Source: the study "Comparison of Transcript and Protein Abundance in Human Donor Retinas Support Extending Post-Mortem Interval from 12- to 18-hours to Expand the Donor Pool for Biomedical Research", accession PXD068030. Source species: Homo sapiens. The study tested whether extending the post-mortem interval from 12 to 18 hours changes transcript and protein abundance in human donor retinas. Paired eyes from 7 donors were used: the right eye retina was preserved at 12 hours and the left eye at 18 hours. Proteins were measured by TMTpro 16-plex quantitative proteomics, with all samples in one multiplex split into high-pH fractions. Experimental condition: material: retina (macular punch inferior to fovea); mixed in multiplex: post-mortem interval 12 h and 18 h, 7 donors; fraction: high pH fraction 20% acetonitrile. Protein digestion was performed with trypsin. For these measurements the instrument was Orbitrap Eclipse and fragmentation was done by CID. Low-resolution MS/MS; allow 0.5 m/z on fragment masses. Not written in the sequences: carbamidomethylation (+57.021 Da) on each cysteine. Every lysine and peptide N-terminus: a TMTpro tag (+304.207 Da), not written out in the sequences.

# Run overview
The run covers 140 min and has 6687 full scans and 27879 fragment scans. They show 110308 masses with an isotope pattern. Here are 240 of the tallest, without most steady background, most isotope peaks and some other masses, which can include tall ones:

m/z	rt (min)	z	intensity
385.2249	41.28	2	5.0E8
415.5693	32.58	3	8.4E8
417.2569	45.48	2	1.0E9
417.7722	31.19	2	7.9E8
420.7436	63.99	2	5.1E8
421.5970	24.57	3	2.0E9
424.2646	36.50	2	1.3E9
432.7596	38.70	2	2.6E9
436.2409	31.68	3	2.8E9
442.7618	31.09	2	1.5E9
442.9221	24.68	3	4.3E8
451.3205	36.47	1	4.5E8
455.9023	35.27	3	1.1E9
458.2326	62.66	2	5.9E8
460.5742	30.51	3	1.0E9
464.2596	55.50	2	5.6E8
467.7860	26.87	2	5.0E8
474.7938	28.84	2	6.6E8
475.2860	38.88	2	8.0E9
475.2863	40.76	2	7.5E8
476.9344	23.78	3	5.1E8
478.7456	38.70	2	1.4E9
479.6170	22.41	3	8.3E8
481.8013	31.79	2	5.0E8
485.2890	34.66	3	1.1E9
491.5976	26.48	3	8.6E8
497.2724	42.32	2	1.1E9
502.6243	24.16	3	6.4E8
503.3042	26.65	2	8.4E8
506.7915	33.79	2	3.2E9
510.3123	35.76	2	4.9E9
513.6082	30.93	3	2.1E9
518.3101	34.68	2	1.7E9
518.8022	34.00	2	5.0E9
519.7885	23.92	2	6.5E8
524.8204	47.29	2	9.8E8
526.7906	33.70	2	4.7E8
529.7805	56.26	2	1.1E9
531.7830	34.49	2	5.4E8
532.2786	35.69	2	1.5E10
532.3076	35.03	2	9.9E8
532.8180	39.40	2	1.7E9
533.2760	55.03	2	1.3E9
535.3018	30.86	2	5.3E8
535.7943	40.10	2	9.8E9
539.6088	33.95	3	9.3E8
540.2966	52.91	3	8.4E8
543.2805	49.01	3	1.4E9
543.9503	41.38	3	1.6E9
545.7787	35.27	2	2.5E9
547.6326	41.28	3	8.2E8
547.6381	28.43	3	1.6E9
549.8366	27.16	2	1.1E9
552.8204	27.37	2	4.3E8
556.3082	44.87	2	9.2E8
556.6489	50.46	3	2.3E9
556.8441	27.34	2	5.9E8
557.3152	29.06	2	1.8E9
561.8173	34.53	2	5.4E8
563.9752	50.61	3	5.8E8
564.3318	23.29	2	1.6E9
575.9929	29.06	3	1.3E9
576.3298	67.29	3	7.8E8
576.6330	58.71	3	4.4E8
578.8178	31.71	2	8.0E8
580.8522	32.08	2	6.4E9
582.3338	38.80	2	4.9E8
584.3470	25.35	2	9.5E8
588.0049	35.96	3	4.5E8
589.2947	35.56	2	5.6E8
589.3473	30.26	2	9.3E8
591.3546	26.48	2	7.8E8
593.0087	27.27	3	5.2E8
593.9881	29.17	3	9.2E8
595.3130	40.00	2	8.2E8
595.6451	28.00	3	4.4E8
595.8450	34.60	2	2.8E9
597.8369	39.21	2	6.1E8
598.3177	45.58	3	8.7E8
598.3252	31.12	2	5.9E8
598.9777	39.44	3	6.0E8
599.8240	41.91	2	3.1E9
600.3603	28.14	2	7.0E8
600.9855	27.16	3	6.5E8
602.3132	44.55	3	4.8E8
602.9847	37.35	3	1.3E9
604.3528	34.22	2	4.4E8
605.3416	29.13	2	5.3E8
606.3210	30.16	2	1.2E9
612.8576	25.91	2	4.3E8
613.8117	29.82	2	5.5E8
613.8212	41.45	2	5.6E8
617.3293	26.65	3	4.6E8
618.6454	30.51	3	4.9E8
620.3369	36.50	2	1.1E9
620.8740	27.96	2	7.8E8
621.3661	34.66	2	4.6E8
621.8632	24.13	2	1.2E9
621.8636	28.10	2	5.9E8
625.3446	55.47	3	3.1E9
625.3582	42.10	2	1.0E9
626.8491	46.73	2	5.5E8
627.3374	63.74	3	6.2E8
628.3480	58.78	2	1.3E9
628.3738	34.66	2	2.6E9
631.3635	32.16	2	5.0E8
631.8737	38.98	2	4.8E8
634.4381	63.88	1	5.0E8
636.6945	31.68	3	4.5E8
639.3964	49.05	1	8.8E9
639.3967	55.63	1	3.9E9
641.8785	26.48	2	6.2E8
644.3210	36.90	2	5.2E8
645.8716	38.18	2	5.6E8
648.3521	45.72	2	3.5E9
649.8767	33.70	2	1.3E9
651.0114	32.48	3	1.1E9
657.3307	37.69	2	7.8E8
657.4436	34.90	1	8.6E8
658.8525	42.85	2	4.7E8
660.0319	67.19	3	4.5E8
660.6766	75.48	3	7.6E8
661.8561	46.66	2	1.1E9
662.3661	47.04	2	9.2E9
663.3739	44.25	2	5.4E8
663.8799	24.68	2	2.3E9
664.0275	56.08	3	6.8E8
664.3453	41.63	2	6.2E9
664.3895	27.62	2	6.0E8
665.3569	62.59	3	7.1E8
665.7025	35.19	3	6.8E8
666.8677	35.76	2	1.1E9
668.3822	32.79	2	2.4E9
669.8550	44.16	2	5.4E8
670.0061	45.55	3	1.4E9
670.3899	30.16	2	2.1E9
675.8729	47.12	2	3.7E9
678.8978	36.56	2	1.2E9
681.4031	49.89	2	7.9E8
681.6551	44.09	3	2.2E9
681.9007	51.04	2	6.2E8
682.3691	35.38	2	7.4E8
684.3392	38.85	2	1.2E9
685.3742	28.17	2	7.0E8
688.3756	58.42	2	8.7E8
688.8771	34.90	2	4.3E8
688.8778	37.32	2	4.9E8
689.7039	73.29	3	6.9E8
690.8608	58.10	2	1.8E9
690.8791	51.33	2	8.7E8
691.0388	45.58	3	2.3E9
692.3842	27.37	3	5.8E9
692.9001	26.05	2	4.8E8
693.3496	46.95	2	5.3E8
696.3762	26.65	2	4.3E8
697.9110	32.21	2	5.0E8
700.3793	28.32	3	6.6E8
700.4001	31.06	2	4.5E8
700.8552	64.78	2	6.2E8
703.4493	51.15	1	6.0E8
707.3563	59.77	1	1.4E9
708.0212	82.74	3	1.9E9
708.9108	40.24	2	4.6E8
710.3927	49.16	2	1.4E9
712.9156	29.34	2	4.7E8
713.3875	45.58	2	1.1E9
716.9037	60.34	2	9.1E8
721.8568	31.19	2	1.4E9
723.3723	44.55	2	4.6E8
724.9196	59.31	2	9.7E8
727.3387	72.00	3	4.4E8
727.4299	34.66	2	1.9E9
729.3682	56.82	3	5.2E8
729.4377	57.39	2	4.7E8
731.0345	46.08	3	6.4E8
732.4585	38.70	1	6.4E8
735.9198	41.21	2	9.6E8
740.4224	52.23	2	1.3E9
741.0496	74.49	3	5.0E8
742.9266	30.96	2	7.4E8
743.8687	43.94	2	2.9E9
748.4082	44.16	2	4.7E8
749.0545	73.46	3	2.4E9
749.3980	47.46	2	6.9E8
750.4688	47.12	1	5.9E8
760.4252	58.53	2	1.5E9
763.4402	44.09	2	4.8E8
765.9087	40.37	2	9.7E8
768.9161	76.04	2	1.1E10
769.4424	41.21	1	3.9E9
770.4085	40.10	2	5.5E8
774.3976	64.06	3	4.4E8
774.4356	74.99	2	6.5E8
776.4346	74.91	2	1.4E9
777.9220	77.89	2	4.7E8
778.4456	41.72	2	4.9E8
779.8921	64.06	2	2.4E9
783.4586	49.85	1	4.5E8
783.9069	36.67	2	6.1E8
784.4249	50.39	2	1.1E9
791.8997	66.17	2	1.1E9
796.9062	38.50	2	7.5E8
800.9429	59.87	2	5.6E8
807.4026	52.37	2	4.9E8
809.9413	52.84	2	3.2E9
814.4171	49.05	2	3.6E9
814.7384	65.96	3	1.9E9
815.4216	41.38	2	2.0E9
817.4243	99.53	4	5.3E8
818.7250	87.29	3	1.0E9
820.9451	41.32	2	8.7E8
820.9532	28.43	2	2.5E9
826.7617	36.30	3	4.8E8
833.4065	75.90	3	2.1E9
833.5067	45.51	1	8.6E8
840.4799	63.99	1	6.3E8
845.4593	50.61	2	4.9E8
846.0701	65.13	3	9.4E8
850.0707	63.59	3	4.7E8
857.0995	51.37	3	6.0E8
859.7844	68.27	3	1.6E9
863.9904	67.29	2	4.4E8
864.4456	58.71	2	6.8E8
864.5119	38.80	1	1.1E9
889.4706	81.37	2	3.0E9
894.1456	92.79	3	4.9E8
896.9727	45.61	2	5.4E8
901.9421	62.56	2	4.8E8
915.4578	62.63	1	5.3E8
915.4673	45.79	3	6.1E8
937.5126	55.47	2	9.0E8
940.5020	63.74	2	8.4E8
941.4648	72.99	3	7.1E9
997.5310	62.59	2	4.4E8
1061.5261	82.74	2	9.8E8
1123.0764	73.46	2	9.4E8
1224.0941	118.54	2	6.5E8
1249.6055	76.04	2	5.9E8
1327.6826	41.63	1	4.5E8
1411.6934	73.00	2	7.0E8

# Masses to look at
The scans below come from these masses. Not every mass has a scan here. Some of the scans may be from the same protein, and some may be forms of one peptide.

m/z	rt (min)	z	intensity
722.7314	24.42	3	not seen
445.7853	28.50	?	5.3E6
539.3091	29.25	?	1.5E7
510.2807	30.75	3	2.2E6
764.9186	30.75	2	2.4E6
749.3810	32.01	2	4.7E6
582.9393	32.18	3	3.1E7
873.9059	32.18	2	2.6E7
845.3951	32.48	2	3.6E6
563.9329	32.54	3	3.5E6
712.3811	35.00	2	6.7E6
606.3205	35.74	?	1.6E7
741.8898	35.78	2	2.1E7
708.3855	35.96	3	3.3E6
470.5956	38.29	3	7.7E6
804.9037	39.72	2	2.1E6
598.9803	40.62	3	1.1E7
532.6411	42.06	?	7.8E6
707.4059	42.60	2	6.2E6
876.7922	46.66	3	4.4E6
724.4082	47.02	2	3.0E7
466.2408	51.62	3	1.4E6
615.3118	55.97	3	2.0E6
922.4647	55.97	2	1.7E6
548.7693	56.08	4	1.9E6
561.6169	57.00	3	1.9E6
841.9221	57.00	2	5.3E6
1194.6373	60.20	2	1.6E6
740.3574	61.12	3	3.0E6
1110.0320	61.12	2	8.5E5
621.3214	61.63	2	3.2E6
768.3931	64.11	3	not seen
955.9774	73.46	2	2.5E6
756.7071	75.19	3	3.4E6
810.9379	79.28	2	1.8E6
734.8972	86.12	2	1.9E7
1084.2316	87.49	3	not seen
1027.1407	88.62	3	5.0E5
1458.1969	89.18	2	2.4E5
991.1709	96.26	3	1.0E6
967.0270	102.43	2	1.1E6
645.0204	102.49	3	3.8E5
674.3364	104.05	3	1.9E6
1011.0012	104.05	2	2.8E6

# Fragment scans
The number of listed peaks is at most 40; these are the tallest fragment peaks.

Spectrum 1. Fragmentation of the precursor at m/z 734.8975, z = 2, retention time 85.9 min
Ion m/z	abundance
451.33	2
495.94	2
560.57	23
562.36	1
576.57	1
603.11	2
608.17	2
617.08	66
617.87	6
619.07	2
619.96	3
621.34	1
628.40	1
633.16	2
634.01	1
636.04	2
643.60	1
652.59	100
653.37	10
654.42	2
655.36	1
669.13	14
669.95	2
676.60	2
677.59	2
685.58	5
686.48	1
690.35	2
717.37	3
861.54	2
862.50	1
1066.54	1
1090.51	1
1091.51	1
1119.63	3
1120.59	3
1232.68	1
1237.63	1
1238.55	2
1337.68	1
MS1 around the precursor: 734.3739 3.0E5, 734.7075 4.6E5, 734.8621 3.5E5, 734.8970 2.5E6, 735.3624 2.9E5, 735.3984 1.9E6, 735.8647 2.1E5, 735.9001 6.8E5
Labelled peaks:
| m/z | ion |
|---|---|
| 608.17 | y5 |
| 861.54 | b5 |
| 1119.63 | b7 |
| 862.50 | b5 isotope |
| 1120.59 | b7 isotope |
Proposed peptides:
1. VESLQEEIAF, 80%
Protein: Vimentin (VIM, P08670), if the peptide is right

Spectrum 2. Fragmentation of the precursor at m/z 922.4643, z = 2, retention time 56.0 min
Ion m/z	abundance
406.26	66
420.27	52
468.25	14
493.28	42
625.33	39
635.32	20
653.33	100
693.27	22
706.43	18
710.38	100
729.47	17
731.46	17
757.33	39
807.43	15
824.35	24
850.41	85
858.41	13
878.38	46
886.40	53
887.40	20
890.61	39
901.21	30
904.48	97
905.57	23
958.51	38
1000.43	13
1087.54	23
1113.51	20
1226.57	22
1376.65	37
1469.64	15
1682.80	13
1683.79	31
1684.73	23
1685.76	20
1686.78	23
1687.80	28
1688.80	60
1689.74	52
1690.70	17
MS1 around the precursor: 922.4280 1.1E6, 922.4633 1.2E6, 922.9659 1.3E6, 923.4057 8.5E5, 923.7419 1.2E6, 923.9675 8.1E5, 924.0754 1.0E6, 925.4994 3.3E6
Labelled peaks:
| m/z | ion |
|---|---|
| 731.46 | y6 |
| 958.51 | y9 |
| 1087.54 | y10 |
| 1376.65 | y12 |
| 468.25 | b1 |
| 757.33 | b3 |
| 886.40 | b4 |
| 1000.43 | b6 |
| 1113.51 | b7 |
| 1226.57 | b8 |
| 1469.64 | b10 |
| 729.47 | a3 |
| 858.41 | a4 |
| 887.40 | b4 isotope |
Proposed peptides:
1. YCEEGGIINESLR, 99%
Protein: Transient receptor potential cation channel subfamily M member 1 (TRPM1, Q7Z4N2)

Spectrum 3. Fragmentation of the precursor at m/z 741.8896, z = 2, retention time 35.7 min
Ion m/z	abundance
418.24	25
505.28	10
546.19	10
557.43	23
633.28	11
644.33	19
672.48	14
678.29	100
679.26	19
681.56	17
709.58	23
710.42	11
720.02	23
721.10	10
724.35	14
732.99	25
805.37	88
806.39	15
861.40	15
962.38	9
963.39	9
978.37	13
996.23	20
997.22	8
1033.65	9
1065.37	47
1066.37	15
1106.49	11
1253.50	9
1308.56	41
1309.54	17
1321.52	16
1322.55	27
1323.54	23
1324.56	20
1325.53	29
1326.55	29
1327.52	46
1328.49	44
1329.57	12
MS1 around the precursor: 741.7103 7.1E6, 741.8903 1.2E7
Labelled peaks:
| m/z | ion |
|---|---|
| 678.29 | y6 |
| 978.37 | y10 |
| 1065.37 | y11 |
| 418.24 | b1 |
| 505.28 | b2 |
| 633.28 | b4 |
| 805.37 | b6 |
| 1106.49 | b9 |
| 1308.56 | b11 |
| 672.48 | b5-H2O |
| 732.99 | parent-H2O^2+ |
| 679.26 | y6 isotope |
| 806.39 | b6 isotope |
| 1066.37 | y11 isotope |
| 1309.54 | b11 isotope |
Proposed peptides:
1. LSGAGDTSISDR, 99%
Protein: Coiled-coil domain-containing protein 9 (CCDC9, Q9Y3X0)

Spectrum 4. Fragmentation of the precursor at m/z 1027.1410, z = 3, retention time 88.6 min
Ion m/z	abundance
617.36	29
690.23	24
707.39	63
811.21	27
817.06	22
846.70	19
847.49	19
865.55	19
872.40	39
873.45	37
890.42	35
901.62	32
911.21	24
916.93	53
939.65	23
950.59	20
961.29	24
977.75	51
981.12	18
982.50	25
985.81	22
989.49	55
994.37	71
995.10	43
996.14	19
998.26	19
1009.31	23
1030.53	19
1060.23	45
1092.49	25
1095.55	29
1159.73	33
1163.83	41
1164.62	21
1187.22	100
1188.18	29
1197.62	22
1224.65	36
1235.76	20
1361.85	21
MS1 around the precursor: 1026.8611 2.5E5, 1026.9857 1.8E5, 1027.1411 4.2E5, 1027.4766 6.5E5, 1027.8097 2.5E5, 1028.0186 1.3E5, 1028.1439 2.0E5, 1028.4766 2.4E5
Labelled peaks:
| m/z | ion |
|---|---|
| 707.39 | y6 |
| 1092.49 | y10 |
| 982.50 | b6 |
| 1095.55 | b7 |
| 1224.65 | b8 |
| 817.06 | b11^2+ |
| 994.37 | b14^2+ |
| 1187.22 | b18^2+ |
| 1235.76 | b19^2+ |
Proposed peptides:
1. GFSQEELETCM[Oxidation]INQAPGCPDYSIL, 60%
Protein: 4-aminobutyrate aminotransferase, mitochondrial (ABAT, P80404), if the peptide is right

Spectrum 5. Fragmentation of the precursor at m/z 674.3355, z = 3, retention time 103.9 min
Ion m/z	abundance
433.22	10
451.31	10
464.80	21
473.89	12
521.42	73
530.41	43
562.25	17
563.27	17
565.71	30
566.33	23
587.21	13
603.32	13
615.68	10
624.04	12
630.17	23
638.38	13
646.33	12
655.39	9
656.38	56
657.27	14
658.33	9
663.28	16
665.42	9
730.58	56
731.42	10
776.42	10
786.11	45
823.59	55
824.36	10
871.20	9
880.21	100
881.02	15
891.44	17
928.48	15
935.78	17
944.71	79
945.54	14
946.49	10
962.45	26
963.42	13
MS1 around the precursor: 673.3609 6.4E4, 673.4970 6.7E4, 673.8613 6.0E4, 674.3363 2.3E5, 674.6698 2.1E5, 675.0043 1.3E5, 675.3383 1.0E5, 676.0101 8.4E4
Labelled peaks:
| m/z | ion |
|---|---|
| 433.22 | y4 |
| 562.25 | y5 |
| 663.28 | y6 |
| 776.42 | y7 |
| 891.44 | y8 |
| 962.45 | y9 |
| 730.58 | b10^2+ |
| 823.59 | b12^2+ |
| 880.21 | b13^2+ |
| 944.71 | b14^2+ |
| 928.48 | b5-H2O |
| 786.11 | b11-H2O^2+ |
| 603.32 | a2 |
| 963.42 | y9 isotope |
Proposed peptides:
1. YYVESIADLTEGLED, 99%
Protein: Chronophin (PDXP, Q96GD0) (or a close relative)

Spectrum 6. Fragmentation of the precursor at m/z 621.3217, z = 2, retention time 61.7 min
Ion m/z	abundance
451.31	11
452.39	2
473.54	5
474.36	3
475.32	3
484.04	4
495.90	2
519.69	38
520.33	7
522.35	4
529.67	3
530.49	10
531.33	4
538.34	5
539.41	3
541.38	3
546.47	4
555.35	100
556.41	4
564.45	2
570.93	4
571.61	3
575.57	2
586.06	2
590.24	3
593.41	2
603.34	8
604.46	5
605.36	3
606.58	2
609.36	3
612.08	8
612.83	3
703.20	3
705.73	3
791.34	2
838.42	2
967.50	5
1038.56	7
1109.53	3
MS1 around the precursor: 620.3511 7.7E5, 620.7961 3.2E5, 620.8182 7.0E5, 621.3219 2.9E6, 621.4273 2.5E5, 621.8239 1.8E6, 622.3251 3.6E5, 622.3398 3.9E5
Labelled peaks:
| m/z | ion |
|---|---|
| 838.42 | b5 |
| 967.50 | b6 |
| 1038.56 | b7 |
| 1109.53 | b8 |
Proposed peptides:
1. FADLSEAAN, 90%
Protein: Vimentin (VIM, P08670)

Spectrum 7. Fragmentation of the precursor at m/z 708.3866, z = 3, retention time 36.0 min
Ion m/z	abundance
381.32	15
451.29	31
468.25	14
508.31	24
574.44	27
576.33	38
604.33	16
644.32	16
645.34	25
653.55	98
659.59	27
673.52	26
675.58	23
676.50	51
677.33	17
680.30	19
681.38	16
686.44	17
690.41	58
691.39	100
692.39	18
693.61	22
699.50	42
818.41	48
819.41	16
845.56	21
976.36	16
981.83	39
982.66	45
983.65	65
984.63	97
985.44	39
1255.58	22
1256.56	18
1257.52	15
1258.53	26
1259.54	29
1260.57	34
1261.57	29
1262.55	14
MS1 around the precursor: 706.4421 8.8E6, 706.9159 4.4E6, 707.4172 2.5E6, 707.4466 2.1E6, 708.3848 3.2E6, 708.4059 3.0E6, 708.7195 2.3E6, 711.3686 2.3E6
Labelled peaks:
| m/z | ion |
|---|---|
| 381.32 | y4^2+ |
| 574.44 | y7^2+ |
| 653.55 | y9^2+ |
| 845.56 | y13^2+ |
| 604.33 | b3 |
| 818.41 | b5 |
| 976.36 | b7 |
| 644.32 | y9-H2O^2+ |
| 576.33 | a3 |
| 819.41 | b5 isotope |
Proposed peptides:
1. EAVVDGTPCEPGKR, 90%
Protein: Papilin (PAPLN, O95428)

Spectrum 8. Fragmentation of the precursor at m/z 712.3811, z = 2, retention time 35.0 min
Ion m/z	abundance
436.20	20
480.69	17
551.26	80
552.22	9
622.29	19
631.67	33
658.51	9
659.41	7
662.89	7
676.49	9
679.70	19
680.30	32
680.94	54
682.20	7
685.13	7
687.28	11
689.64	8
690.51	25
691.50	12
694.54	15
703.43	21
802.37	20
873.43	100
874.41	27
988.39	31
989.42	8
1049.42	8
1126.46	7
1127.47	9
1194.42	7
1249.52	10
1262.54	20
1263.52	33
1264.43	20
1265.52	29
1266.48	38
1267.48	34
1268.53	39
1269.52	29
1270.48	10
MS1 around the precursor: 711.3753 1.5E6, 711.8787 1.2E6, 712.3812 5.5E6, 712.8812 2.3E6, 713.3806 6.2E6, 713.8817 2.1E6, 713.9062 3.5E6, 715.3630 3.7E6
Labelled peaks:
| m/z | ion |
|---|---|
| 802.37 | y8 |
| 873.43 | y9 |
| 988.39 | y10 |
| 436.20 | b1 |
| 551.26 | b2 |
| 622.29 | b3 |
| 1049.42 | b8 |
| 1249.52 | b10 |
| 687.28 | y7-H2O |
| 703.43 | parent-H2O^2+ |
| 552.22 | b2 isotope |
| 874.41 | y9 isotope |
| 989.42 | y10 isotope |
Proposed peptides:
1. MDAPTSAAVTR, 99%
Protein: Aldo-keto reductase family 7 member A3 (AKR7A3, O95154) (or a close relative)

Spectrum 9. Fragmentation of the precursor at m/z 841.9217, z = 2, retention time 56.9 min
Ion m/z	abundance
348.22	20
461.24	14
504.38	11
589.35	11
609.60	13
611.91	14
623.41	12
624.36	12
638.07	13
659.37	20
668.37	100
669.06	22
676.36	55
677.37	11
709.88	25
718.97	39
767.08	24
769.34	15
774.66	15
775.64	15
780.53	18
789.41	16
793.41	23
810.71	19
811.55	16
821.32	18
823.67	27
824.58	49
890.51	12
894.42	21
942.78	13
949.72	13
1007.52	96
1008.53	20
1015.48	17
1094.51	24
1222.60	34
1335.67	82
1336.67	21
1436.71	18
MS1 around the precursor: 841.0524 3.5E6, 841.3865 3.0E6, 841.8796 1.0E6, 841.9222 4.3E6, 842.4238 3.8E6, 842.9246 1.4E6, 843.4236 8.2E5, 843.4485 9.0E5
Labelled peaks:
| m/z | ion |
|---|---|
| 461.24 | y4 |
| 676.36 | y6 |
| 789.41 | y7 |
| 890.51 | y8 |
| 793.41 | b5 |
| 894.42 | b6 |
| 1007.52 | b7 |
| 1094.51 | b8 |
| 1222.60 | b9 |
| 1335.67 | b10 |
| 1436.71 | b11 |
| 659.37 | y6-NH3 |
| 348.22 | a1 or y3 |
| 589.35 | y5 or b3-H2O |
| 677.37 | y6 isotope |
| 1008.53 | b7 isotope |
| 1336.67 | b10 isotope |
Proposed peptides:
1. ACADATLSQITNN, 99%
Protein: Guanine nucleotide-binding protein G(I)/G(S)/G(T) subunit beta-1 (GNB1, P62873)

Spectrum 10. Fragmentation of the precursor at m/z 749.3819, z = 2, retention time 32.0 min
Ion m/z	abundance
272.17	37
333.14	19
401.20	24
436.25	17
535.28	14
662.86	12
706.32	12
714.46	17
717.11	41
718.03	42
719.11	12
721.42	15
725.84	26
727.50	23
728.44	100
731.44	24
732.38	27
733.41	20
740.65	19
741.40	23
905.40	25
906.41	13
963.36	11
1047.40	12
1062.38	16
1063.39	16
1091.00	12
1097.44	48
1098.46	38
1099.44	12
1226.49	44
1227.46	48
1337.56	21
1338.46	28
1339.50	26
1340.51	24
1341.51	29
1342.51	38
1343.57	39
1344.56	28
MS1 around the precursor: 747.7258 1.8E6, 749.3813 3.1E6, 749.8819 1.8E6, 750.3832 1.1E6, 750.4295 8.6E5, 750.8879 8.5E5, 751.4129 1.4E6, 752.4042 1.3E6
Labelled peaks:
| m/z | ion |
|---|---|
| 272.17 | y2 |
| 401.20 | y3 |
| 963.36 | y9 |
| 1062.38 | y10 |
| 436.25 | b1 |
| 535.28 | b2 |
| 1097.44 | b8 |
| 1226.49 | b9 |
| 740.65 | parent-H2O^2+ |
| 1098.46 | b8 isotope |
Proposed peptides:
1. MVSTSATDEPR, 90%
Protein: Patatin-like phospholipase domain-containing protein 6 (PNPLA6, Q8IY17)

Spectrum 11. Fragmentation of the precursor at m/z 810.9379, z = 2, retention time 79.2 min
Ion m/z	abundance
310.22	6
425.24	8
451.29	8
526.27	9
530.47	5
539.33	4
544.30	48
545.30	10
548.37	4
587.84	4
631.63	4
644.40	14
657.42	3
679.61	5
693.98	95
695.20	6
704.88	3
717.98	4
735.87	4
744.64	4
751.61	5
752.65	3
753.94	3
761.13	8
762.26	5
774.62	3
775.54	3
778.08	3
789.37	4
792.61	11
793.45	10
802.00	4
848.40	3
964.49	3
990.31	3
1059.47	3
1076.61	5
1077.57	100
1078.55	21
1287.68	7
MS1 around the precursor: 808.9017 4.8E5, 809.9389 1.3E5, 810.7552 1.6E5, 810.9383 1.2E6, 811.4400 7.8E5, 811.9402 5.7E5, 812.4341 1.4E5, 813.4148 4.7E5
Labelled peaks:
| m/z | ion |
|---|---|
| 544.30 | y5 |
| 657.42 | y6 |
| 964.49 | b6 |
| 1077.57 | b7 |
| 1287.68 | b9 |
| 526.27 | y5-H2O |
| 1059.47 | b7-H2O |
| 802.00 | parent-H2O^2+ |
| 545.30 | y5 isotope |
| 1078.55 | b7 isotope |
Proposed peptides:
1. ETNLDSLPLVDT, 90%
Protein: Vimentin (VIM, P08670)

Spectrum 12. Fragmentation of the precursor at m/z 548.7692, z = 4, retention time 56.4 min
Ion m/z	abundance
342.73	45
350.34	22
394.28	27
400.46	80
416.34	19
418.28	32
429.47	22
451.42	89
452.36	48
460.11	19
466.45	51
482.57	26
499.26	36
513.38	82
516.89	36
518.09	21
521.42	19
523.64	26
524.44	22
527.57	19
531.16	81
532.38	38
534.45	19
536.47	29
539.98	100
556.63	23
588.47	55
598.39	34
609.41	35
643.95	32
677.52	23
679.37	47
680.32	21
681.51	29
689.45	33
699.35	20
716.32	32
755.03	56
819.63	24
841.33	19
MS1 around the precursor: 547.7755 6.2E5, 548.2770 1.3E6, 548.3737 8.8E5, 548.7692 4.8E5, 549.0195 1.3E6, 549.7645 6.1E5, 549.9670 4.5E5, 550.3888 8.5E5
Labelled peaks:
| m/z | ion |
|---|---|
| 588.47 | y4 |
| 716.32 | y5 |
| 681.51 | y10^2+ |
| 755.03 | y11^2+ |
| 819.63 | y12^2+ |
| 418.28 | b1 |
| 342.73 | b3^2+ |
| 416.34 | b4^2+ |
| 609.41 | b7^2+ |
| 689.45 | b8^2+ |
| 699.35 | y5-NH3 |
Proposed peptides:
1. LHEFEEQCVQEHFR, 99%
Protein: Transient receptor potential cation channel subfamily M member 1 (TRPM1, Q7Z4N2)

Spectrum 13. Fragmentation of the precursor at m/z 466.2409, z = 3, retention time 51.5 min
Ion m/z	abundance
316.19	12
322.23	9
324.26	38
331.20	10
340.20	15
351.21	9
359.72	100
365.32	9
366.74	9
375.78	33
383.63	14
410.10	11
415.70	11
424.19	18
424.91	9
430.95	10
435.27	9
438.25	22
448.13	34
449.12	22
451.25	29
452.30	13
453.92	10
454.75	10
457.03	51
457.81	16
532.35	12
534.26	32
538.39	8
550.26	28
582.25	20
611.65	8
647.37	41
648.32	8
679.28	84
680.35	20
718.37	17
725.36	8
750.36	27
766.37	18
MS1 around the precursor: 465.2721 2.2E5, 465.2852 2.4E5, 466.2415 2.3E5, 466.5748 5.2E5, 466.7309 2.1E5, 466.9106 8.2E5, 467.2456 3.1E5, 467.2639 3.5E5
Labelled peaks:
| m/z | ion |
|---|---|
| 322.23 | y2 |
| 435.27 | y3 |
| 550.26 | y4 |
| 679.28 | y5 |
| 340.20 | y5^2+ |
| 750.36 | y6 |
| 375.78 | y6^2+ |
| 534.26 | b2 |
| 647.37 | b3 |
| 718.37 | b4 |
| 359.72 | b4^2+ |
| 424.19 | b5^2+ |
| 538.39 | b7^2+ |
| 648.32 | b3 isotope |
| 680.35 | y5 isotope |
Proposed peptides:
1. DNLAEDIM[Oxidation]R, 99%
Protein: Vimentin (VIM, P08670)

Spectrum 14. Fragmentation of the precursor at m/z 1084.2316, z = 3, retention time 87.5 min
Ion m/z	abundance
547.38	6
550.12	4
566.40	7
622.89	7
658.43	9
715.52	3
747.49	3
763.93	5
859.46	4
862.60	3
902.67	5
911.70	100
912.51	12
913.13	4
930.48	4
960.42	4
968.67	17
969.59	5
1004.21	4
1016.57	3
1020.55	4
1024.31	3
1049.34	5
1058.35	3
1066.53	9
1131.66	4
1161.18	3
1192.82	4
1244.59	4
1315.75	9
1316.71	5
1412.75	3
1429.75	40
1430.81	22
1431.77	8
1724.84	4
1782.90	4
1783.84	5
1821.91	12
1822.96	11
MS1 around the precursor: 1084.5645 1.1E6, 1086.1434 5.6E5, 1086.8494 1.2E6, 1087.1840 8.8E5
Labelled peaks:
| m/z | ion |
|---|---|
| 960.42 | y8 |
| 1724.84 | y15 |
| 1821.91 | y16 |
| 911.70 | y16^2+ |
| 968.67 | y17^2+ |
| 1004.21 | y18^2+ |
| 1161.18 | y22^2+ |
| 547.38 | b2 |
| 859.46 | b5 |
| 930.48 | b6 |
| 1131.66 | b9 |
| 1244.59 | b10 |
| 1315.75 | b11 |
| 658.43 | b11^2+ |
| 1429.75 | b12 |
| 763.93 | b13^2+ |
| 1024.31 | b18^2+ |
| 1412.75 | b12-NH3 |
| 1316.71 | b11 isotope |
| 1430.81 | b12 isotope |
| 1822.96 | y16 isotope |
Proposed peptides:
1. ELPSQASGGLANPPPVNLEDSLDEDLIR, 90%
Protein: Ubinuclein-1 (UBN1, Q9NPG3)

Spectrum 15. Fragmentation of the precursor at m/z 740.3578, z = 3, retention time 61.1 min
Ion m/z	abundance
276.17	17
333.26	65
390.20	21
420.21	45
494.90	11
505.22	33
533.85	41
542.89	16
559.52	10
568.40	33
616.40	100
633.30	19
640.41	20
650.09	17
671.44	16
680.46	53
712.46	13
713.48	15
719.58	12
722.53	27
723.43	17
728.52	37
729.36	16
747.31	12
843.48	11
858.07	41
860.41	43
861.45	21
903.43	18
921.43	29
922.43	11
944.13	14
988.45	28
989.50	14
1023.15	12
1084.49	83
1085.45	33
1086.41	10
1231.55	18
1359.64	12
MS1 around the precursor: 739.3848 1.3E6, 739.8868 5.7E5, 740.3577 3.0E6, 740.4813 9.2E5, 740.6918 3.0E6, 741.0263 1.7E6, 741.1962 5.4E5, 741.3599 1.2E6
Labelled peaks:
| m/z | ion |
|---|---|
| 276.17 | y2 |
| 333.26 | y3 |
| 390.20 | y4 |
| 505.22 | y5 |
| 633.30 | y6 |
| 747.31 | y7 |
| 860.41 | y8 |
| 988.45 | y9 |
| 494.90 | y9^2+ |
| 568.40 | y10^2+ |
| 650.09 | y11^2+ |
| 921.43 | b6 |
| 1084.49 | b7 |
| 542.89 | b7^2+ |
| 1231.55 | b8 |
| 616.40 | b8^2+ |
| 1359.64 | b9 |
| 680.46 | b9^2+ |
| 858.07 | b12^2+ |
| 944.13 | b14^2+ |
| 1023.15 | b16^2+ |
| 903.43 | b6-H2O |
| 671.44 | b9-H2O^2+ |
| 861.45 | y8 isotope |
| 922.43 | b6 isotope |
| 989.50 | y9 isotope |
| 1085.45 | b7 isotope |
Proposed peptides:
1. IEDDGSYFQINQDGGTR, 99%
Protein: Cytosolic iron-sulfur assembly component 3 (CIAO3, Q9H6Q4)

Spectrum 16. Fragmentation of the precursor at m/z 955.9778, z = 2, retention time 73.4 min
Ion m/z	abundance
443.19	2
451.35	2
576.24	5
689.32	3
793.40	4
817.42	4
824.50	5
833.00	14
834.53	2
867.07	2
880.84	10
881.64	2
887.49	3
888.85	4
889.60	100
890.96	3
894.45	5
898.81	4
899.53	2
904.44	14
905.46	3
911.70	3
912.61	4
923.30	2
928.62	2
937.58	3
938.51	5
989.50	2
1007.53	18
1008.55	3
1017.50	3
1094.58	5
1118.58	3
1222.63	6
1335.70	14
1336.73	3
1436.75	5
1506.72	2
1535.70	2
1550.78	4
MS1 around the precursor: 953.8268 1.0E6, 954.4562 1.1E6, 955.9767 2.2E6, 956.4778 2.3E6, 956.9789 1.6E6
Against scan 9, this peptide measures about 228.11 Da heavier. Recurring here: that scan's b5, b6, b7, b8, b9, b10 and b11. Shifted by that mass: scan 9's y4 to 689.32 (y6 here), y6 to 904.44 (y8 here), y7 to 1017.50 (y9 here), y8 to 1118.58 (y10 here).
Labelled peaks:
| m/z | ion |
|---|---|
| 576.24 | y5 |
| 689.32 | y6 |
| 817.42 | y7 |
| 904.44 | y8 |
| 1017.50 | y9 |
| 1118.58 | y10 |
| 1535.70 | y14 |
| 793.40 | b5 |
| 894.45 | b6 |
| 1007.53 | b7 |
| 1094.58 | b8 |
| 1222.63 | b9 |
| 1335.70 | b10 |
| 1436.75 | b11 |
| 1550.78 | b12 |
| 887.49 | y8-NH3 |
| 989.50 | b7-H2O |
| 905.46 | y8 isotope |
| 1008.55 | b7 isotope |
| 1336.73 | b10 isotope |
Proposed peptides:
1. ACADATLSQITNNID, 99%
Protein: Guanine nucleotide-binding protein G(I)/G(S)/G(T) subunit beta-1 (GNB1, P62873)

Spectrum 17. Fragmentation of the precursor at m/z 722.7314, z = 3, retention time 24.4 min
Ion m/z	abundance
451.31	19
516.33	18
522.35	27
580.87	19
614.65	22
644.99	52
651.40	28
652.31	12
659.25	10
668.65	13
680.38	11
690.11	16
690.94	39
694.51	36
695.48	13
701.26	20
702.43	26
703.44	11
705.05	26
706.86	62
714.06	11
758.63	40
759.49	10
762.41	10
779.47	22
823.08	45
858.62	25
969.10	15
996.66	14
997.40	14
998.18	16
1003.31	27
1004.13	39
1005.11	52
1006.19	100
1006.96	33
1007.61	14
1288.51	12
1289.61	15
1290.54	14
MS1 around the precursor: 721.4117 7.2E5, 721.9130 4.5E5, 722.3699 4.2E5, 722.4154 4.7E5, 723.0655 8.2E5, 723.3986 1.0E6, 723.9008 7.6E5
Labelled peaks:
| m/z | ion |
|---|---|
| 451.31 | y1 |
| 522.35 | y2 |
| 651.40 | y3 |
| 779.47 | y4 |
| 516.33 | b6^2+ |
| 580.87 | b7^2+ |
| 1288.51 | b8 |
| 644.99 | b8^2+ |
| 694.51 | b9^2+ |
| 758.63 | b10^2+ |
| 823.08 | b11^2+ |
| 858.62 | b12^2+ |
| 762.41 | y4-NH3 |
| 652.31 | y3 isotope |
Proposed peptides:
1. RQQGQEEQVQEAK, 99%
Protein: Isoform Er5 of Ankyrin-1 (ANK1, P16157-3) (or a close relative)

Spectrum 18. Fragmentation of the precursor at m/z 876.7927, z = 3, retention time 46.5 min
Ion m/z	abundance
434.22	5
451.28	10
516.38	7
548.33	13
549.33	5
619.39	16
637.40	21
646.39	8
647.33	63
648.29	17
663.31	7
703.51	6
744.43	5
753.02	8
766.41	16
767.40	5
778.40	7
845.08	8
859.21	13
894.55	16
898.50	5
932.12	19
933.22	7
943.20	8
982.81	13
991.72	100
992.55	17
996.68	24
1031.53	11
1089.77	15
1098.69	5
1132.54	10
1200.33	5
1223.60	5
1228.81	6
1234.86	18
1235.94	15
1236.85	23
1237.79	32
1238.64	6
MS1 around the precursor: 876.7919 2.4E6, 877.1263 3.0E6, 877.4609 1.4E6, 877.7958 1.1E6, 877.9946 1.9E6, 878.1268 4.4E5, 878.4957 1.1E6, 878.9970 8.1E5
Labelled peaks:
| m/z | ion |
|---|---|
| 451.28 | y1 |
| 637.40 | y3 |
| 766.41 | y4 |
| 1031.53 | y6 |
| 516.38 | y6^2+ |
| 1132.54 | y7 |
| 703.51 | y9^2+ |
| 753.02 | y10^2+ |
| 943.20 | y14^2+ |
| 991.72 | y15^2+ |
| 434.22 | b1 |
| 548.33 | b2 |
| 647.33 | b3 |
| 744.43 | b4 |
| 898.50 | b6 |
| 1223.60 | b9 |
| 932.12 | b14^2+ |
| 996.68 | b15^2+ |
| 859.21 | b13-H2O^2+ |
| 619.39 | a3 or y3-H2O |
| 894.55 | y5 or y13^2+ |
| 1089.77 | b17^2+ or y17-NH3^2+ |
| 549.33 | b2 isotope |
| 648.29 | b3 isotope |
| 767.40 | y4 isotope |
Proposed peptides:
1. ENVPPGPEVCITHQEGEK, 99%
Protein: LIM domain and actin-binding protein 1 (LIMA1, Q9UHB6)

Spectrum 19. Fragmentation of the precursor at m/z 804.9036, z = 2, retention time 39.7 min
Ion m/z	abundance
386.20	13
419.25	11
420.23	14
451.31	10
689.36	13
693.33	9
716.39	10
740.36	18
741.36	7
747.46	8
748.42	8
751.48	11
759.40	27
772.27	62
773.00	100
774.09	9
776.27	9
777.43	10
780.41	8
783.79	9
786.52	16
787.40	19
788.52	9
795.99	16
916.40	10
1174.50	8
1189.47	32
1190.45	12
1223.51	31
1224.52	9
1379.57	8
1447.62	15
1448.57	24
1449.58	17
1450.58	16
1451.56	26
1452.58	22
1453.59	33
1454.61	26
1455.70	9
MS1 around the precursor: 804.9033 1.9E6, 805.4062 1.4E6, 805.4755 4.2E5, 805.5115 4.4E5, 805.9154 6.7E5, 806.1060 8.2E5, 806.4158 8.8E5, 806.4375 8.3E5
Labelled peaks:
| m/z | ion |
|---|---|
| 386.20 | y3 |
| 716.39 | y7 |
| 916.40 | y9 |
| 1189.47 | y11 |
| 420.23 | b1 |
| 693.33 | b3 |
| 780.41 | b4 |
| 1223.51 | b9 |
| 795.99 | parent-H2O^2+ |
| 1190.45 | y11 isotope |
| 1224.52 | b9 isotope |
Proposed peptides:
1. DCISLGSGEPNR, 90%
Protein: Dedicator of cytokinesis protein 3 (DOCK3, Q8IZD9)

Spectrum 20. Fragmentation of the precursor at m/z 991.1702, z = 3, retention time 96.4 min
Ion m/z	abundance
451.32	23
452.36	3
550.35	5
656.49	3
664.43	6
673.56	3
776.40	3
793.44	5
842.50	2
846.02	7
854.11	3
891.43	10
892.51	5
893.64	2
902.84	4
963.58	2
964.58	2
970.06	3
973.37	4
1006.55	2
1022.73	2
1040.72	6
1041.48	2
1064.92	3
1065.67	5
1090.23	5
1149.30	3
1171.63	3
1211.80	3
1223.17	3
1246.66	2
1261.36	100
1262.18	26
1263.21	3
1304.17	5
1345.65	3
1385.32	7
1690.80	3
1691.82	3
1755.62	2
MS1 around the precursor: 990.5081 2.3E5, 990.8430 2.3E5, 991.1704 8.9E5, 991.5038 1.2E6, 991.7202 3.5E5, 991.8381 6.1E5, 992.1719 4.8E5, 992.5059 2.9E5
Labelled peaks:
| m/z | ion |
|---|---|
| 451.32 | y1 |
| 550.35 | y2 |
| 664.43 | y3 |
| 793.44 | y4 |
| 891.43 | b5 |
| 1246.66 | b8 |
| 1345.65 | b9 |
| 1690.80 | b12 |
| 846.02 | b12^2+ |
| 1090.23 | b16^2+ |
| 1261.36 | b19^2+ |
| 776.40 | y4-NH3 |
| 452.36 | y1 isotope |
| 1691.82 | b12 isotope |
Proposed peptides:
1. QQDSQPEEVMDVLEM[Oxidation]VENVK, 80%
2. QQDSQPEEVM[Oxidation]DVLEMVENVK, 10%
Protein: Pinin (PNN, Q9H307)

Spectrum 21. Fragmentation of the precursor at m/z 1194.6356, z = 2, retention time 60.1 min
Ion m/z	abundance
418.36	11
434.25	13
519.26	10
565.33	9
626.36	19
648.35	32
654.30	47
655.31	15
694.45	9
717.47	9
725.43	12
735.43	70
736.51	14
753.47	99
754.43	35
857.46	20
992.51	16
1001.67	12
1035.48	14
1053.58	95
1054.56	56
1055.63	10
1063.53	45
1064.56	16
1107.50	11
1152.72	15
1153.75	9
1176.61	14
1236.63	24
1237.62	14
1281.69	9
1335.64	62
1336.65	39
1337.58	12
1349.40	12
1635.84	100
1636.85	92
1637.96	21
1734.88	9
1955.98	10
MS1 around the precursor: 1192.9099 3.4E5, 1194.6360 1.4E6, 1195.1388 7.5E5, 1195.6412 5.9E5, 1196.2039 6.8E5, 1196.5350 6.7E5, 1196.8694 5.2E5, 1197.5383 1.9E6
Labelled peaks:
| m/z | ion |
|---|---|
| 565.33 | y2 |
| 694.45 | y3 |
| 857.46 | y4 |
| 1053.58 | y6 |
| 1152.72 | y7 |
| 1281.69 | y8 |
| 1635.84 | y11 |
| 1734.88 | y12 |
| 434.25 | b1 |
| 654.30 | b3 |
| 753.47 | b4 |
| 1107.50 | b7 |
| 1236.63 | b8 |
| 1335.64 | b9 |
| 1035.48 | y6-H2O |
| 735.43 | b4-H2O |
| 626.36 | a3 |
| 725.43 | a4 |
| 655.31 | b3 isotope |
| 736.51 | b4-H2O isotope |
| 754.43 | b4 isotope |
| 1054.56 | y6 isotope |
| 1153.75 | y7 isotope |
| 1237.62 | b8 isotope |
| 1336.65 | b9 isotope |
| 1636.85 | y11 isotope |
Proposed peptides:
1. EGYVPQEEVPVYENK, 99%
Protein: Partner of Y14 and mago (PYM1, Q9BRP8)

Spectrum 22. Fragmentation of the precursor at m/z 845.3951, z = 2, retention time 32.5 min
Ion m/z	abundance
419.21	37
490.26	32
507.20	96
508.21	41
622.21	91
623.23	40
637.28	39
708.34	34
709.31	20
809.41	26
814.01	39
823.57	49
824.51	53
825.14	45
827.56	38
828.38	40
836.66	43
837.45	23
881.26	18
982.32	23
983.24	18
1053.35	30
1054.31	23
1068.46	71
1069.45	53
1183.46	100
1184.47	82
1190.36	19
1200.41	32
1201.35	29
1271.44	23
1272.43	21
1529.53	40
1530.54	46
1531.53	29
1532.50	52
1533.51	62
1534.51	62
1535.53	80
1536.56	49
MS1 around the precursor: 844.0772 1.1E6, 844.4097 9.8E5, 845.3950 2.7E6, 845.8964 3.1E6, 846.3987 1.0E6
Labelled peaks:
| m/z | ion |
|---|---|
| 507.20 | y4 |
| 622.21 | y5 |
| 881.26 | y8 |
| 982.32 | y9 |
| 1053.35 | y10 |
| 1200.41 | y11 |
| 1271.44 | y12 |
| 419.21 | b1 |
| 490.26 | b2 |
| 637.28 | b3 |
| 708.34 | b4 |
| 809.41 | b5 |
| 1068.46 | b8 |
| 1183.46 | b9 |
| 836.66 | parent-H2O^2+ |
| 508.21 | y4 isotope |
| 623.23 | y5 isotope |
| 709.31 | b4 isotope |
| 983.24 | y9 isotope |
| 1054.31 | y10 isotope |
| 1069.45 | b8 isotope |
| 1184.47 | b9 isotope |
| 1201.35 | y11 isotope |
| 1272.43 | y12 isotope |
Proposed peptides:
1. NAFATGSDDATCR, 99%
Protein: Guanine nucleotide-binding protein G(I)/G(S)/G(T) subunit beta-1 (GNB1, P62873)

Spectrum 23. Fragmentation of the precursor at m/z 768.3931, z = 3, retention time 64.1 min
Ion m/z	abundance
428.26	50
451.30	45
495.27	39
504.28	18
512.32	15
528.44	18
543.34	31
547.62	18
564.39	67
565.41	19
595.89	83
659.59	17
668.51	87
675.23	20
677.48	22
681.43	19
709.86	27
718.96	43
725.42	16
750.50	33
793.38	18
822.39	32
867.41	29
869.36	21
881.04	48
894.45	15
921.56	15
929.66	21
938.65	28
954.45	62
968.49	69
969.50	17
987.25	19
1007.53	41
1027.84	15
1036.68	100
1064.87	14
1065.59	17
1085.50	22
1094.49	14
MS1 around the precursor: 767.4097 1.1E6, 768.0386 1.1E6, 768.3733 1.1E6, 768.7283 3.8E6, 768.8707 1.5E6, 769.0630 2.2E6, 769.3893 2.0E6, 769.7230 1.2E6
Labelled peaks:
| m/z | ion |
|---|---|
| 428.26 | y4 |
| 543.34 | y5 |
| 867.41 | y8 |
| 968.49 | y9 |
| 793.38 | b5 |
| 894.45 | b6 |
| 1007.53 | b7 |
| 1094.49 | b8 |
| 668.51 | b10^2+ |
| 718.96 | b11^2+ |
| 881.04 | b14^2+ |
| 938.65 | b15^2+ |
| 987.25 | b16^2+ |
| 1036.68 | b17^2+ |
| 659.59 | b10-H2O^2+ |
| 709.86 | b11-H2O^2+ |
| 929.66 | b15-H2O^2+ |
| 969.50 | y9 isotope |
Proposed peptides:
1. ACADATLSQITN[Ammonia-loss]NIDPVGR, 20%
2. ACADATLSQITNN[Ammonia-loss]IDPVGR, 20%
Protein: Guanine nucleotide-binding protein G(I)/G(S)/G(T) subunit beta-1 (GNB1, P62873), if the peptide is right

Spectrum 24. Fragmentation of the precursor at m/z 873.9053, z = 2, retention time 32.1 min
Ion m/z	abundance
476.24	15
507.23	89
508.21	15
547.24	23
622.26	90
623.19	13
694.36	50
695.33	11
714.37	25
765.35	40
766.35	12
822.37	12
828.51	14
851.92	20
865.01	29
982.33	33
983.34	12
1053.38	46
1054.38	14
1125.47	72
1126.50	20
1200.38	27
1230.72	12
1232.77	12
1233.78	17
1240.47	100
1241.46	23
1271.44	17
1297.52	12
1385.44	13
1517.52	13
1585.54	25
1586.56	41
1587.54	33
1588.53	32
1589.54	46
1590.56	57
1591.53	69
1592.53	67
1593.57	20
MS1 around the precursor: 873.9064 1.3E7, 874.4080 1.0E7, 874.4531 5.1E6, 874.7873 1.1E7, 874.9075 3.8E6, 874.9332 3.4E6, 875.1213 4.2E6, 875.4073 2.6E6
Compared with scan 22, this peptide measures about 57.02 Da heavier. Shared peaks include that scan's y4, y5, y9, y10, y11 and y12. Shifted by that mass: that scan's b1 to 476.24 (b2 here), b2 to 547.24 (b3 here), b3 to 694.36 (b4 here), b4 to 765.35 (b5 here), b8 to 1125.47 (b9 here).
Labelled peaks:
| m/z | ion |
|---|---|
| 507.23 | y4 |
| 622.26 | y5 |
| 982.33 | y9 |
| 1053.38 | y10 |
| 1200.38 | y11 |
| 1271.44 | y12 |
| 1385.44 | y13 |
| 476.24 | b2 |
| 547.24 | b3 |
| 694.36 | b4 |
| 765.35 | b5 |
| 1125.47 | b9 |
| 1240.47 | b10 |
| 865.01 | parent-H2O^2+ |
| 508.21 | y4 isotope |
| 623.19 | y5 isotope |
| 695.33 | b4 isotope |
| 766.35 | b5 isotope |
| 983.34 | y9 isotope |
| 1054.38 | y10 isotope |
| 1126.50 | b9 isotope |
| 1241.46 | b10 isotope |
Proposed peptides:
1. GNAFATGSDDATCR, 99%
Protein: Guanine nucleotide-binding protein G(I)/G(S)/G(T) subunit beta-1 (GNB1, P62873)

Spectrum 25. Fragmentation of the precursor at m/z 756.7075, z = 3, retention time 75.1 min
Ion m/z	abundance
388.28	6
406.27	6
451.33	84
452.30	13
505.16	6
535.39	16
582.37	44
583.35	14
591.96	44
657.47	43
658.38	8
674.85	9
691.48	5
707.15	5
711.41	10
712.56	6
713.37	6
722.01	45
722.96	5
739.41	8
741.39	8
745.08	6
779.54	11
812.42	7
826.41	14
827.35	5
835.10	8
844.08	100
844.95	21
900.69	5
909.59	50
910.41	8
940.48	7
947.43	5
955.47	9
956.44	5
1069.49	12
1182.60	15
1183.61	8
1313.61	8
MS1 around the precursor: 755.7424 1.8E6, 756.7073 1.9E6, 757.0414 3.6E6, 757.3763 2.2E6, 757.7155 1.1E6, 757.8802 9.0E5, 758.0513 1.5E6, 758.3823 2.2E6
Labelled peaks:
| m/z | ion |
|---|---|
| 451.33 | y1 |
| 582.37 | y2 |
| 711.41 | y3 |
| 826.41 | y4 |
| 955.47 | y5 |
| 741.39 | b4 |
| 812.42 | b5 |
| 940.48 | b6 |
| 1069.49 | b7 |
| 535.39 | b7^2+ |
| 1182.60 | b8 |
| 591.96 | b8^2+ |
| 1313.61 | b9 |
| 657.47 | b9^2+ |
| 722.01 | b10^2+ |
| 779.54 | b11^2+ |
| 844.08 | b12^2+ |
| 909.59 | b13^2+ |
| 452.30 | y1 isotope |
| 827.35 | y4 isotope |
| 956.44 | y5 isotope |
| 1183.61 | b8 isotope |
Proposed peptides:
1. DYSAAQELMEDEMK, 99%
Protein: Tudor domain-containing protein 7 (TDRD7, Q8NHU6)

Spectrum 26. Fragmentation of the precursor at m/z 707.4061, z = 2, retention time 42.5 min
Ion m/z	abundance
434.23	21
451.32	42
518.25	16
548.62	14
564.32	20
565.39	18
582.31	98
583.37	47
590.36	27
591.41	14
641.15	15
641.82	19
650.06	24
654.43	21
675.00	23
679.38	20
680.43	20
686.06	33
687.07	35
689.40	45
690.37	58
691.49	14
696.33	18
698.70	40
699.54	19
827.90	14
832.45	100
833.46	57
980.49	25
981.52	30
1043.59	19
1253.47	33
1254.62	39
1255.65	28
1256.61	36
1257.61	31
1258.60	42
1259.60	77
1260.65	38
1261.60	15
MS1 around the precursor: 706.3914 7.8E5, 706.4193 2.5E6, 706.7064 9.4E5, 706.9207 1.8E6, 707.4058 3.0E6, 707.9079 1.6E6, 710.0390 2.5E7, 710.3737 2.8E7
Labelled peaks:
| m/z | ion |
|---|---|
| 582.31 | y5 |
| 980.49 | y9 |
| 434.23 | b1 |
| 590.36 | b3 |
| 832.45 | b5 |
| 1043.59 | b7 |
| 564.32 | y5-H2O |
| 698.70 | parent-H2O^2+ |
| 583.37 | y5 isotope |
| 833.46 | b5 isotope |
Proposed peptides:
1. EGVLEPNPVR, 90%
Protein: Coiled-coil domain-containing protein 9 (CCDC9, Q9Y3X0)

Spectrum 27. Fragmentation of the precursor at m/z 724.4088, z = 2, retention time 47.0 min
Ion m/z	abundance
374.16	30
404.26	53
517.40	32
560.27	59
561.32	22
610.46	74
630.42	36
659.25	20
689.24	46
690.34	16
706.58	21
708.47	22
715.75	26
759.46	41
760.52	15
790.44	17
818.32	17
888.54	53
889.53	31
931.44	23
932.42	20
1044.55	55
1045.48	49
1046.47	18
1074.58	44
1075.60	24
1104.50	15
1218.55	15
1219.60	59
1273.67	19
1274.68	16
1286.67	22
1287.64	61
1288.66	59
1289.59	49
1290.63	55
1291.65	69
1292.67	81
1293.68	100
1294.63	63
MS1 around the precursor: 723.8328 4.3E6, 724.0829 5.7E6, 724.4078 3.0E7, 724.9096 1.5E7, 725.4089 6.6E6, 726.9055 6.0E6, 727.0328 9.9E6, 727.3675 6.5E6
Labelled peaks:
| m/z | ion |
|---|---|
| 374.16 | y3 |
| 560.27 | y5 |
| 689.24 | y6 |
| 818.32 | y7 |
| 931.44 | y8 |
| 1044.55 | y9 |
| 404.26 | b1 |
| 517.40 | b2 |
| 630.42 | b3 |
| 759.46 | b4 |
| 888.54 | b5 |
| 1074.58 | b7 |
| 1273.67 | b9 |
| 561.32 | y5 isotope |
| 690.34 | y6 isotope |
| 760.52 | b4 isotope |
| 889.53 | b5 isotope |
| 1075.60 | b7 isotope |
| 1274.68 | b9 isotope |
Proposed peptides:
1. VLLEEGEAQR, 99%
Protein: Ubiquitin-like protein 4A (UBL4A, P11441)

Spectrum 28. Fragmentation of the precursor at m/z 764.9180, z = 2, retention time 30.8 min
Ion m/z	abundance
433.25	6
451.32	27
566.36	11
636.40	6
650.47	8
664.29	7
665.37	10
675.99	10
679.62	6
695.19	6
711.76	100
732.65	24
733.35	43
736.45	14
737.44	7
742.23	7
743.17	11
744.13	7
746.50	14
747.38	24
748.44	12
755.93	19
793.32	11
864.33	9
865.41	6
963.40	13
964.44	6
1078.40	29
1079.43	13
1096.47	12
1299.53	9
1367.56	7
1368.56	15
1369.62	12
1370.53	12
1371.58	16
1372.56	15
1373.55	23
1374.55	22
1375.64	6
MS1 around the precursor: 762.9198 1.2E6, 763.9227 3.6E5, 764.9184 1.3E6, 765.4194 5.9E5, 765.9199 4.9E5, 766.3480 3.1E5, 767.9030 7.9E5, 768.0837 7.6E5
Labelled peaks:
| m/z | ion |
|---|---|
| 451.32 | y1 |
| 566.36 | y2 |
| 665.37 | y3 |
| 736.45 | y4 |
| 1096.47 | y7 |
| 664.29 | b3 |
| 793.32 | b4 |
| 864.33 | b5 |
| 963.40 | b6 |
| 1078.40 | b7 |
| 636.40 | a3 |
| 755.93 | parent-H2O^2+ |
| 737.44 | y4 isotope |
| 964.44 | b6 isotope |
| 1079.43 | b7 isotope |
Proposed peptides:
1. QCAEAVDK, 99%
Protein: E3 ubiquitin-protein ligase XIAP (XIAP, P98170)

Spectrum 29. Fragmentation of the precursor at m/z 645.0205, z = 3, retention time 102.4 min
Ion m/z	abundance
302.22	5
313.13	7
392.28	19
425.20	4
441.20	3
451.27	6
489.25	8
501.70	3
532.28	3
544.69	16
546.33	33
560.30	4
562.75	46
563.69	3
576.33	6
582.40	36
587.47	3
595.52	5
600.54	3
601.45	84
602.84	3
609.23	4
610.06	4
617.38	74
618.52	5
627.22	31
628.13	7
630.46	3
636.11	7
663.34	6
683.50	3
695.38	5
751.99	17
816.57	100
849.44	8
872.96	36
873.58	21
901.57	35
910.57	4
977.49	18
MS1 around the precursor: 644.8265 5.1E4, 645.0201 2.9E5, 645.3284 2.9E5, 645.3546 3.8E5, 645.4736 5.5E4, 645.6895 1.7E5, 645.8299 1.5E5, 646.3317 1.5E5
Labelled peaks:
| m/z | ion |
|---|---|
| 302.22 | y3 |
| 544.69 | y5 |
| 532.28 | b2 |
| 695.38 | b9^2+ |
| 751.99 | b10^2+ |
| 816.57 | b11^2+ |
| 872.96 | b12^2+ |
| 617.38 | a3 |
| 901.57 | y8 or b13^2+ |
Proposed peptides:
1. RALEEELEDLELGL, 90%
Protein: Partner of Y14 and mago (PYM1, Q9BRP8)

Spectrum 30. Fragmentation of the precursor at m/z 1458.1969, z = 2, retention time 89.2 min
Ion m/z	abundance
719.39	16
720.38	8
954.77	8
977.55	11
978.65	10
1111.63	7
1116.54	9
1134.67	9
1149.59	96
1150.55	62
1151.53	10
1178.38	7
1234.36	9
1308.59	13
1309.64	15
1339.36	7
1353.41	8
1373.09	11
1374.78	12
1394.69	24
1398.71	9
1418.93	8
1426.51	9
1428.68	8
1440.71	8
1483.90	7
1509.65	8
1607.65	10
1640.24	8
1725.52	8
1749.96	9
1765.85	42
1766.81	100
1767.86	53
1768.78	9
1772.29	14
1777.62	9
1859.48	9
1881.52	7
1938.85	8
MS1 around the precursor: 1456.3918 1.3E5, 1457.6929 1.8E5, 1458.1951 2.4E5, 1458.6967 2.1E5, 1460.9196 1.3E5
Labelled peaks:
| m/z | ion |
|---|---|
| 1134.67 | y9 |
| 1308.59 | y11 |
| 1765.85 | y15 |
| 719.39 | b3 |
| 977.55 | b5 |
| 1149.59 | b7 |
| 1116.54 | y9-H2O |
| 720.38 | b3 isotope |
| 1150.55 | b7 isotope |
Proposed peptides:
1. WIDEEGDPCTVSSQLELEEAFR picked at isotope +1, 60%
Protein: Protein kinase C iota type (PRKCI, P41743), if the peptide is right

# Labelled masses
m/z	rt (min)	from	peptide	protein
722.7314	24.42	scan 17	RQQGQEEQVQEAK	ANK1 (or a close relative)
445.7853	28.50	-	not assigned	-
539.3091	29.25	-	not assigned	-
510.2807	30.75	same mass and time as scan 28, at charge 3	QCAEAVDK	XIAP
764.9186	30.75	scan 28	QCAEAVDK	XIAP
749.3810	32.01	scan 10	MVSTSATDEPR	PNPLA6
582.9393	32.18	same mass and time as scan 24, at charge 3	GNAFATGSDDATCR	GNB1
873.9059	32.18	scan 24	GNAFATGSDDATCR	GNB1
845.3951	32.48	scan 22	NAFATGSDDATCR	GNB1
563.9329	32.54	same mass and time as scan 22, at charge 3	NAFATGSDDATCR	GNB1
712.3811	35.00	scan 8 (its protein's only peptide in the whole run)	MDAPTSAAVTR	AKR7A3 (or a close relative) (rests on one peptide)
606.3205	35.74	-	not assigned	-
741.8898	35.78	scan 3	LSGAGDTSISDR	CCDC9
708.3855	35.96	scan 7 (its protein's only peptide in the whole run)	EAVVDGTPCEPGKR	PAPLN (rests on one peptide)
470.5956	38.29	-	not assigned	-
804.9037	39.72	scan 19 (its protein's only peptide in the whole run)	DCISLGSGEPNR	DOCK3 (rests on one peptide)
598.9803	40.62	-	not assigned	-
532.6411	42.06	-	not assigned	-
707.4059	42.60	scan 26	EGVLEPNPVR	CCDC9
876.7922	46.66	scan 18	ENVPPGPEVCITHQEGEK	LIMA1
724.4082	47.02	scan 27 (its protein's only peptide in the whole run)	VLLEEGEAQR	UBL4A (rests on one peptide)
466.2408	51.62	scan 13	DNLAEDIM[Oxidation]R	VIM
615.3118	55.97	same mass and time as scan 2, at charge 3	YCEEGGIINESLR	TRPM1
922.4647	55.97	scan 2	YCEEGGIINESLR	TRPM1
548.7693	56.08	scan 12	LHEFEEQCVQEHFR	TRPM1
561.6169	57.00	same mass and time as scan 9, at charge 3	ACADATLSQITNN	GNB1
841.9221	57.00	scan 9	ACADATLSQITNN	GNB1
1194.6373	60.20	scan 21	EGYVPQEEVPVYENK	PYM1
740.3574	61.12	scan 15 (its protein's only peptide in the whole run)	IEDDGSYFQINQDGGTR	CIAO3 (rests on one peptide)
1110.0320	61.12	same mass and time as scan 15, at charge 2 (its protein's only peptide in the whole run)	IEDDGSYFQINQDGGTR	CIAO3 (rests on one peptide)
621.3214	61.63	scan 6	FADLSEAAN	VIM
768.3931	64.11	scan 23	ACADATLSQITN[Ammonia-loss]NIDPVGR (only a guess)	GNB1, if the peptide is right
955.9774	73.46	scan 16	ACADATLSQITNNID	GNB1
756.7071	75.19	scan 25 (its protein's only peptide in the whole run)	DYSAAQELMEDEMK	TDRD7 (rests on one peptide)
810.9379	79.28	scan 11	ETNLDSLPLVDT	VIM
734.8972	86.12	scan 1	VESLQEEIAF (uncertain)	VIM, if the peptide is right
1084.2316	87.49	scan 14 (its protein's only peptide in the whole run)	ELPSQASGGLANPPPVNLEDSLDEDLIR	UBN1 (rests on one peptide)
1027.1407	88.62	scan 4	GFSQEELETCM[Oxidation]INQAPGCPDYSIL (uncertain)	ABAT, if the peptide is right
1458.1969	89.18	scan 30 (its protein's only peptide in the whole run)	WIDEEGDPCTVSSQLELEEAFR picked at isotope +1 (uncertain)	PRKCI, if the peptide is right (rests on one peptide)
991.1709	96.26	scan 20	QQDSQPEEVMDVLEM[Oxidation]VENVK (site uncertain)	PNN
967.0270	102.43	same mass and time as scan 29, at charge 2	RALEEELEDLELGL	PYM1
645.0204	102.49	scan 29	RALEEELEDLELGL	PYM1
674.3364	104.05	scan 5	YYVESIADLTEGLED	PDXP (or a close relative)
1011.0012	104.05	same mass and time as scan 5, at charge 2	YYVESIADLTEGLED	PDXP (or a close relative)

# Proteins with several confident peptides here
- Scans 2 and 12: 2 peptides of Transient receptor potential cation channel subfamily M member 1 (TRPM1, Q7Z4N2). These scans cover residues 295-307 and 1155-1168 of its 1603 residues.
- Scans 3 and 26: 2 peptides of Coiled-coil domain-containing protein 9 (CCDC9, Q9Y3X0). These scans cover residues 140-151 and 183-192 of its 531 residues.
- Scans 6, 11 and 13: 3 peptides of Vimentin (VIM, P08670). These scans cover residues 176-184, 295-303 and 425-436 of its 466 residues. Scan 1 may belong here too.
- Scans 9, 16, 22 and 24: 4 peptides of Guanine nucleotide-binding protein G(I)/G(S)/G(T) subunit beta-1 (GNB1, P62873). These scans cover residues 24-38 and 238-251 of its 340 residues. Scan 23 may belong here too.
- Scans 21 and 29: 2 peptides of Partner of Y14 and mago (PYM1, Q9BRP8). These scans cover residues 34-48 and 191-204 of its 204 residues.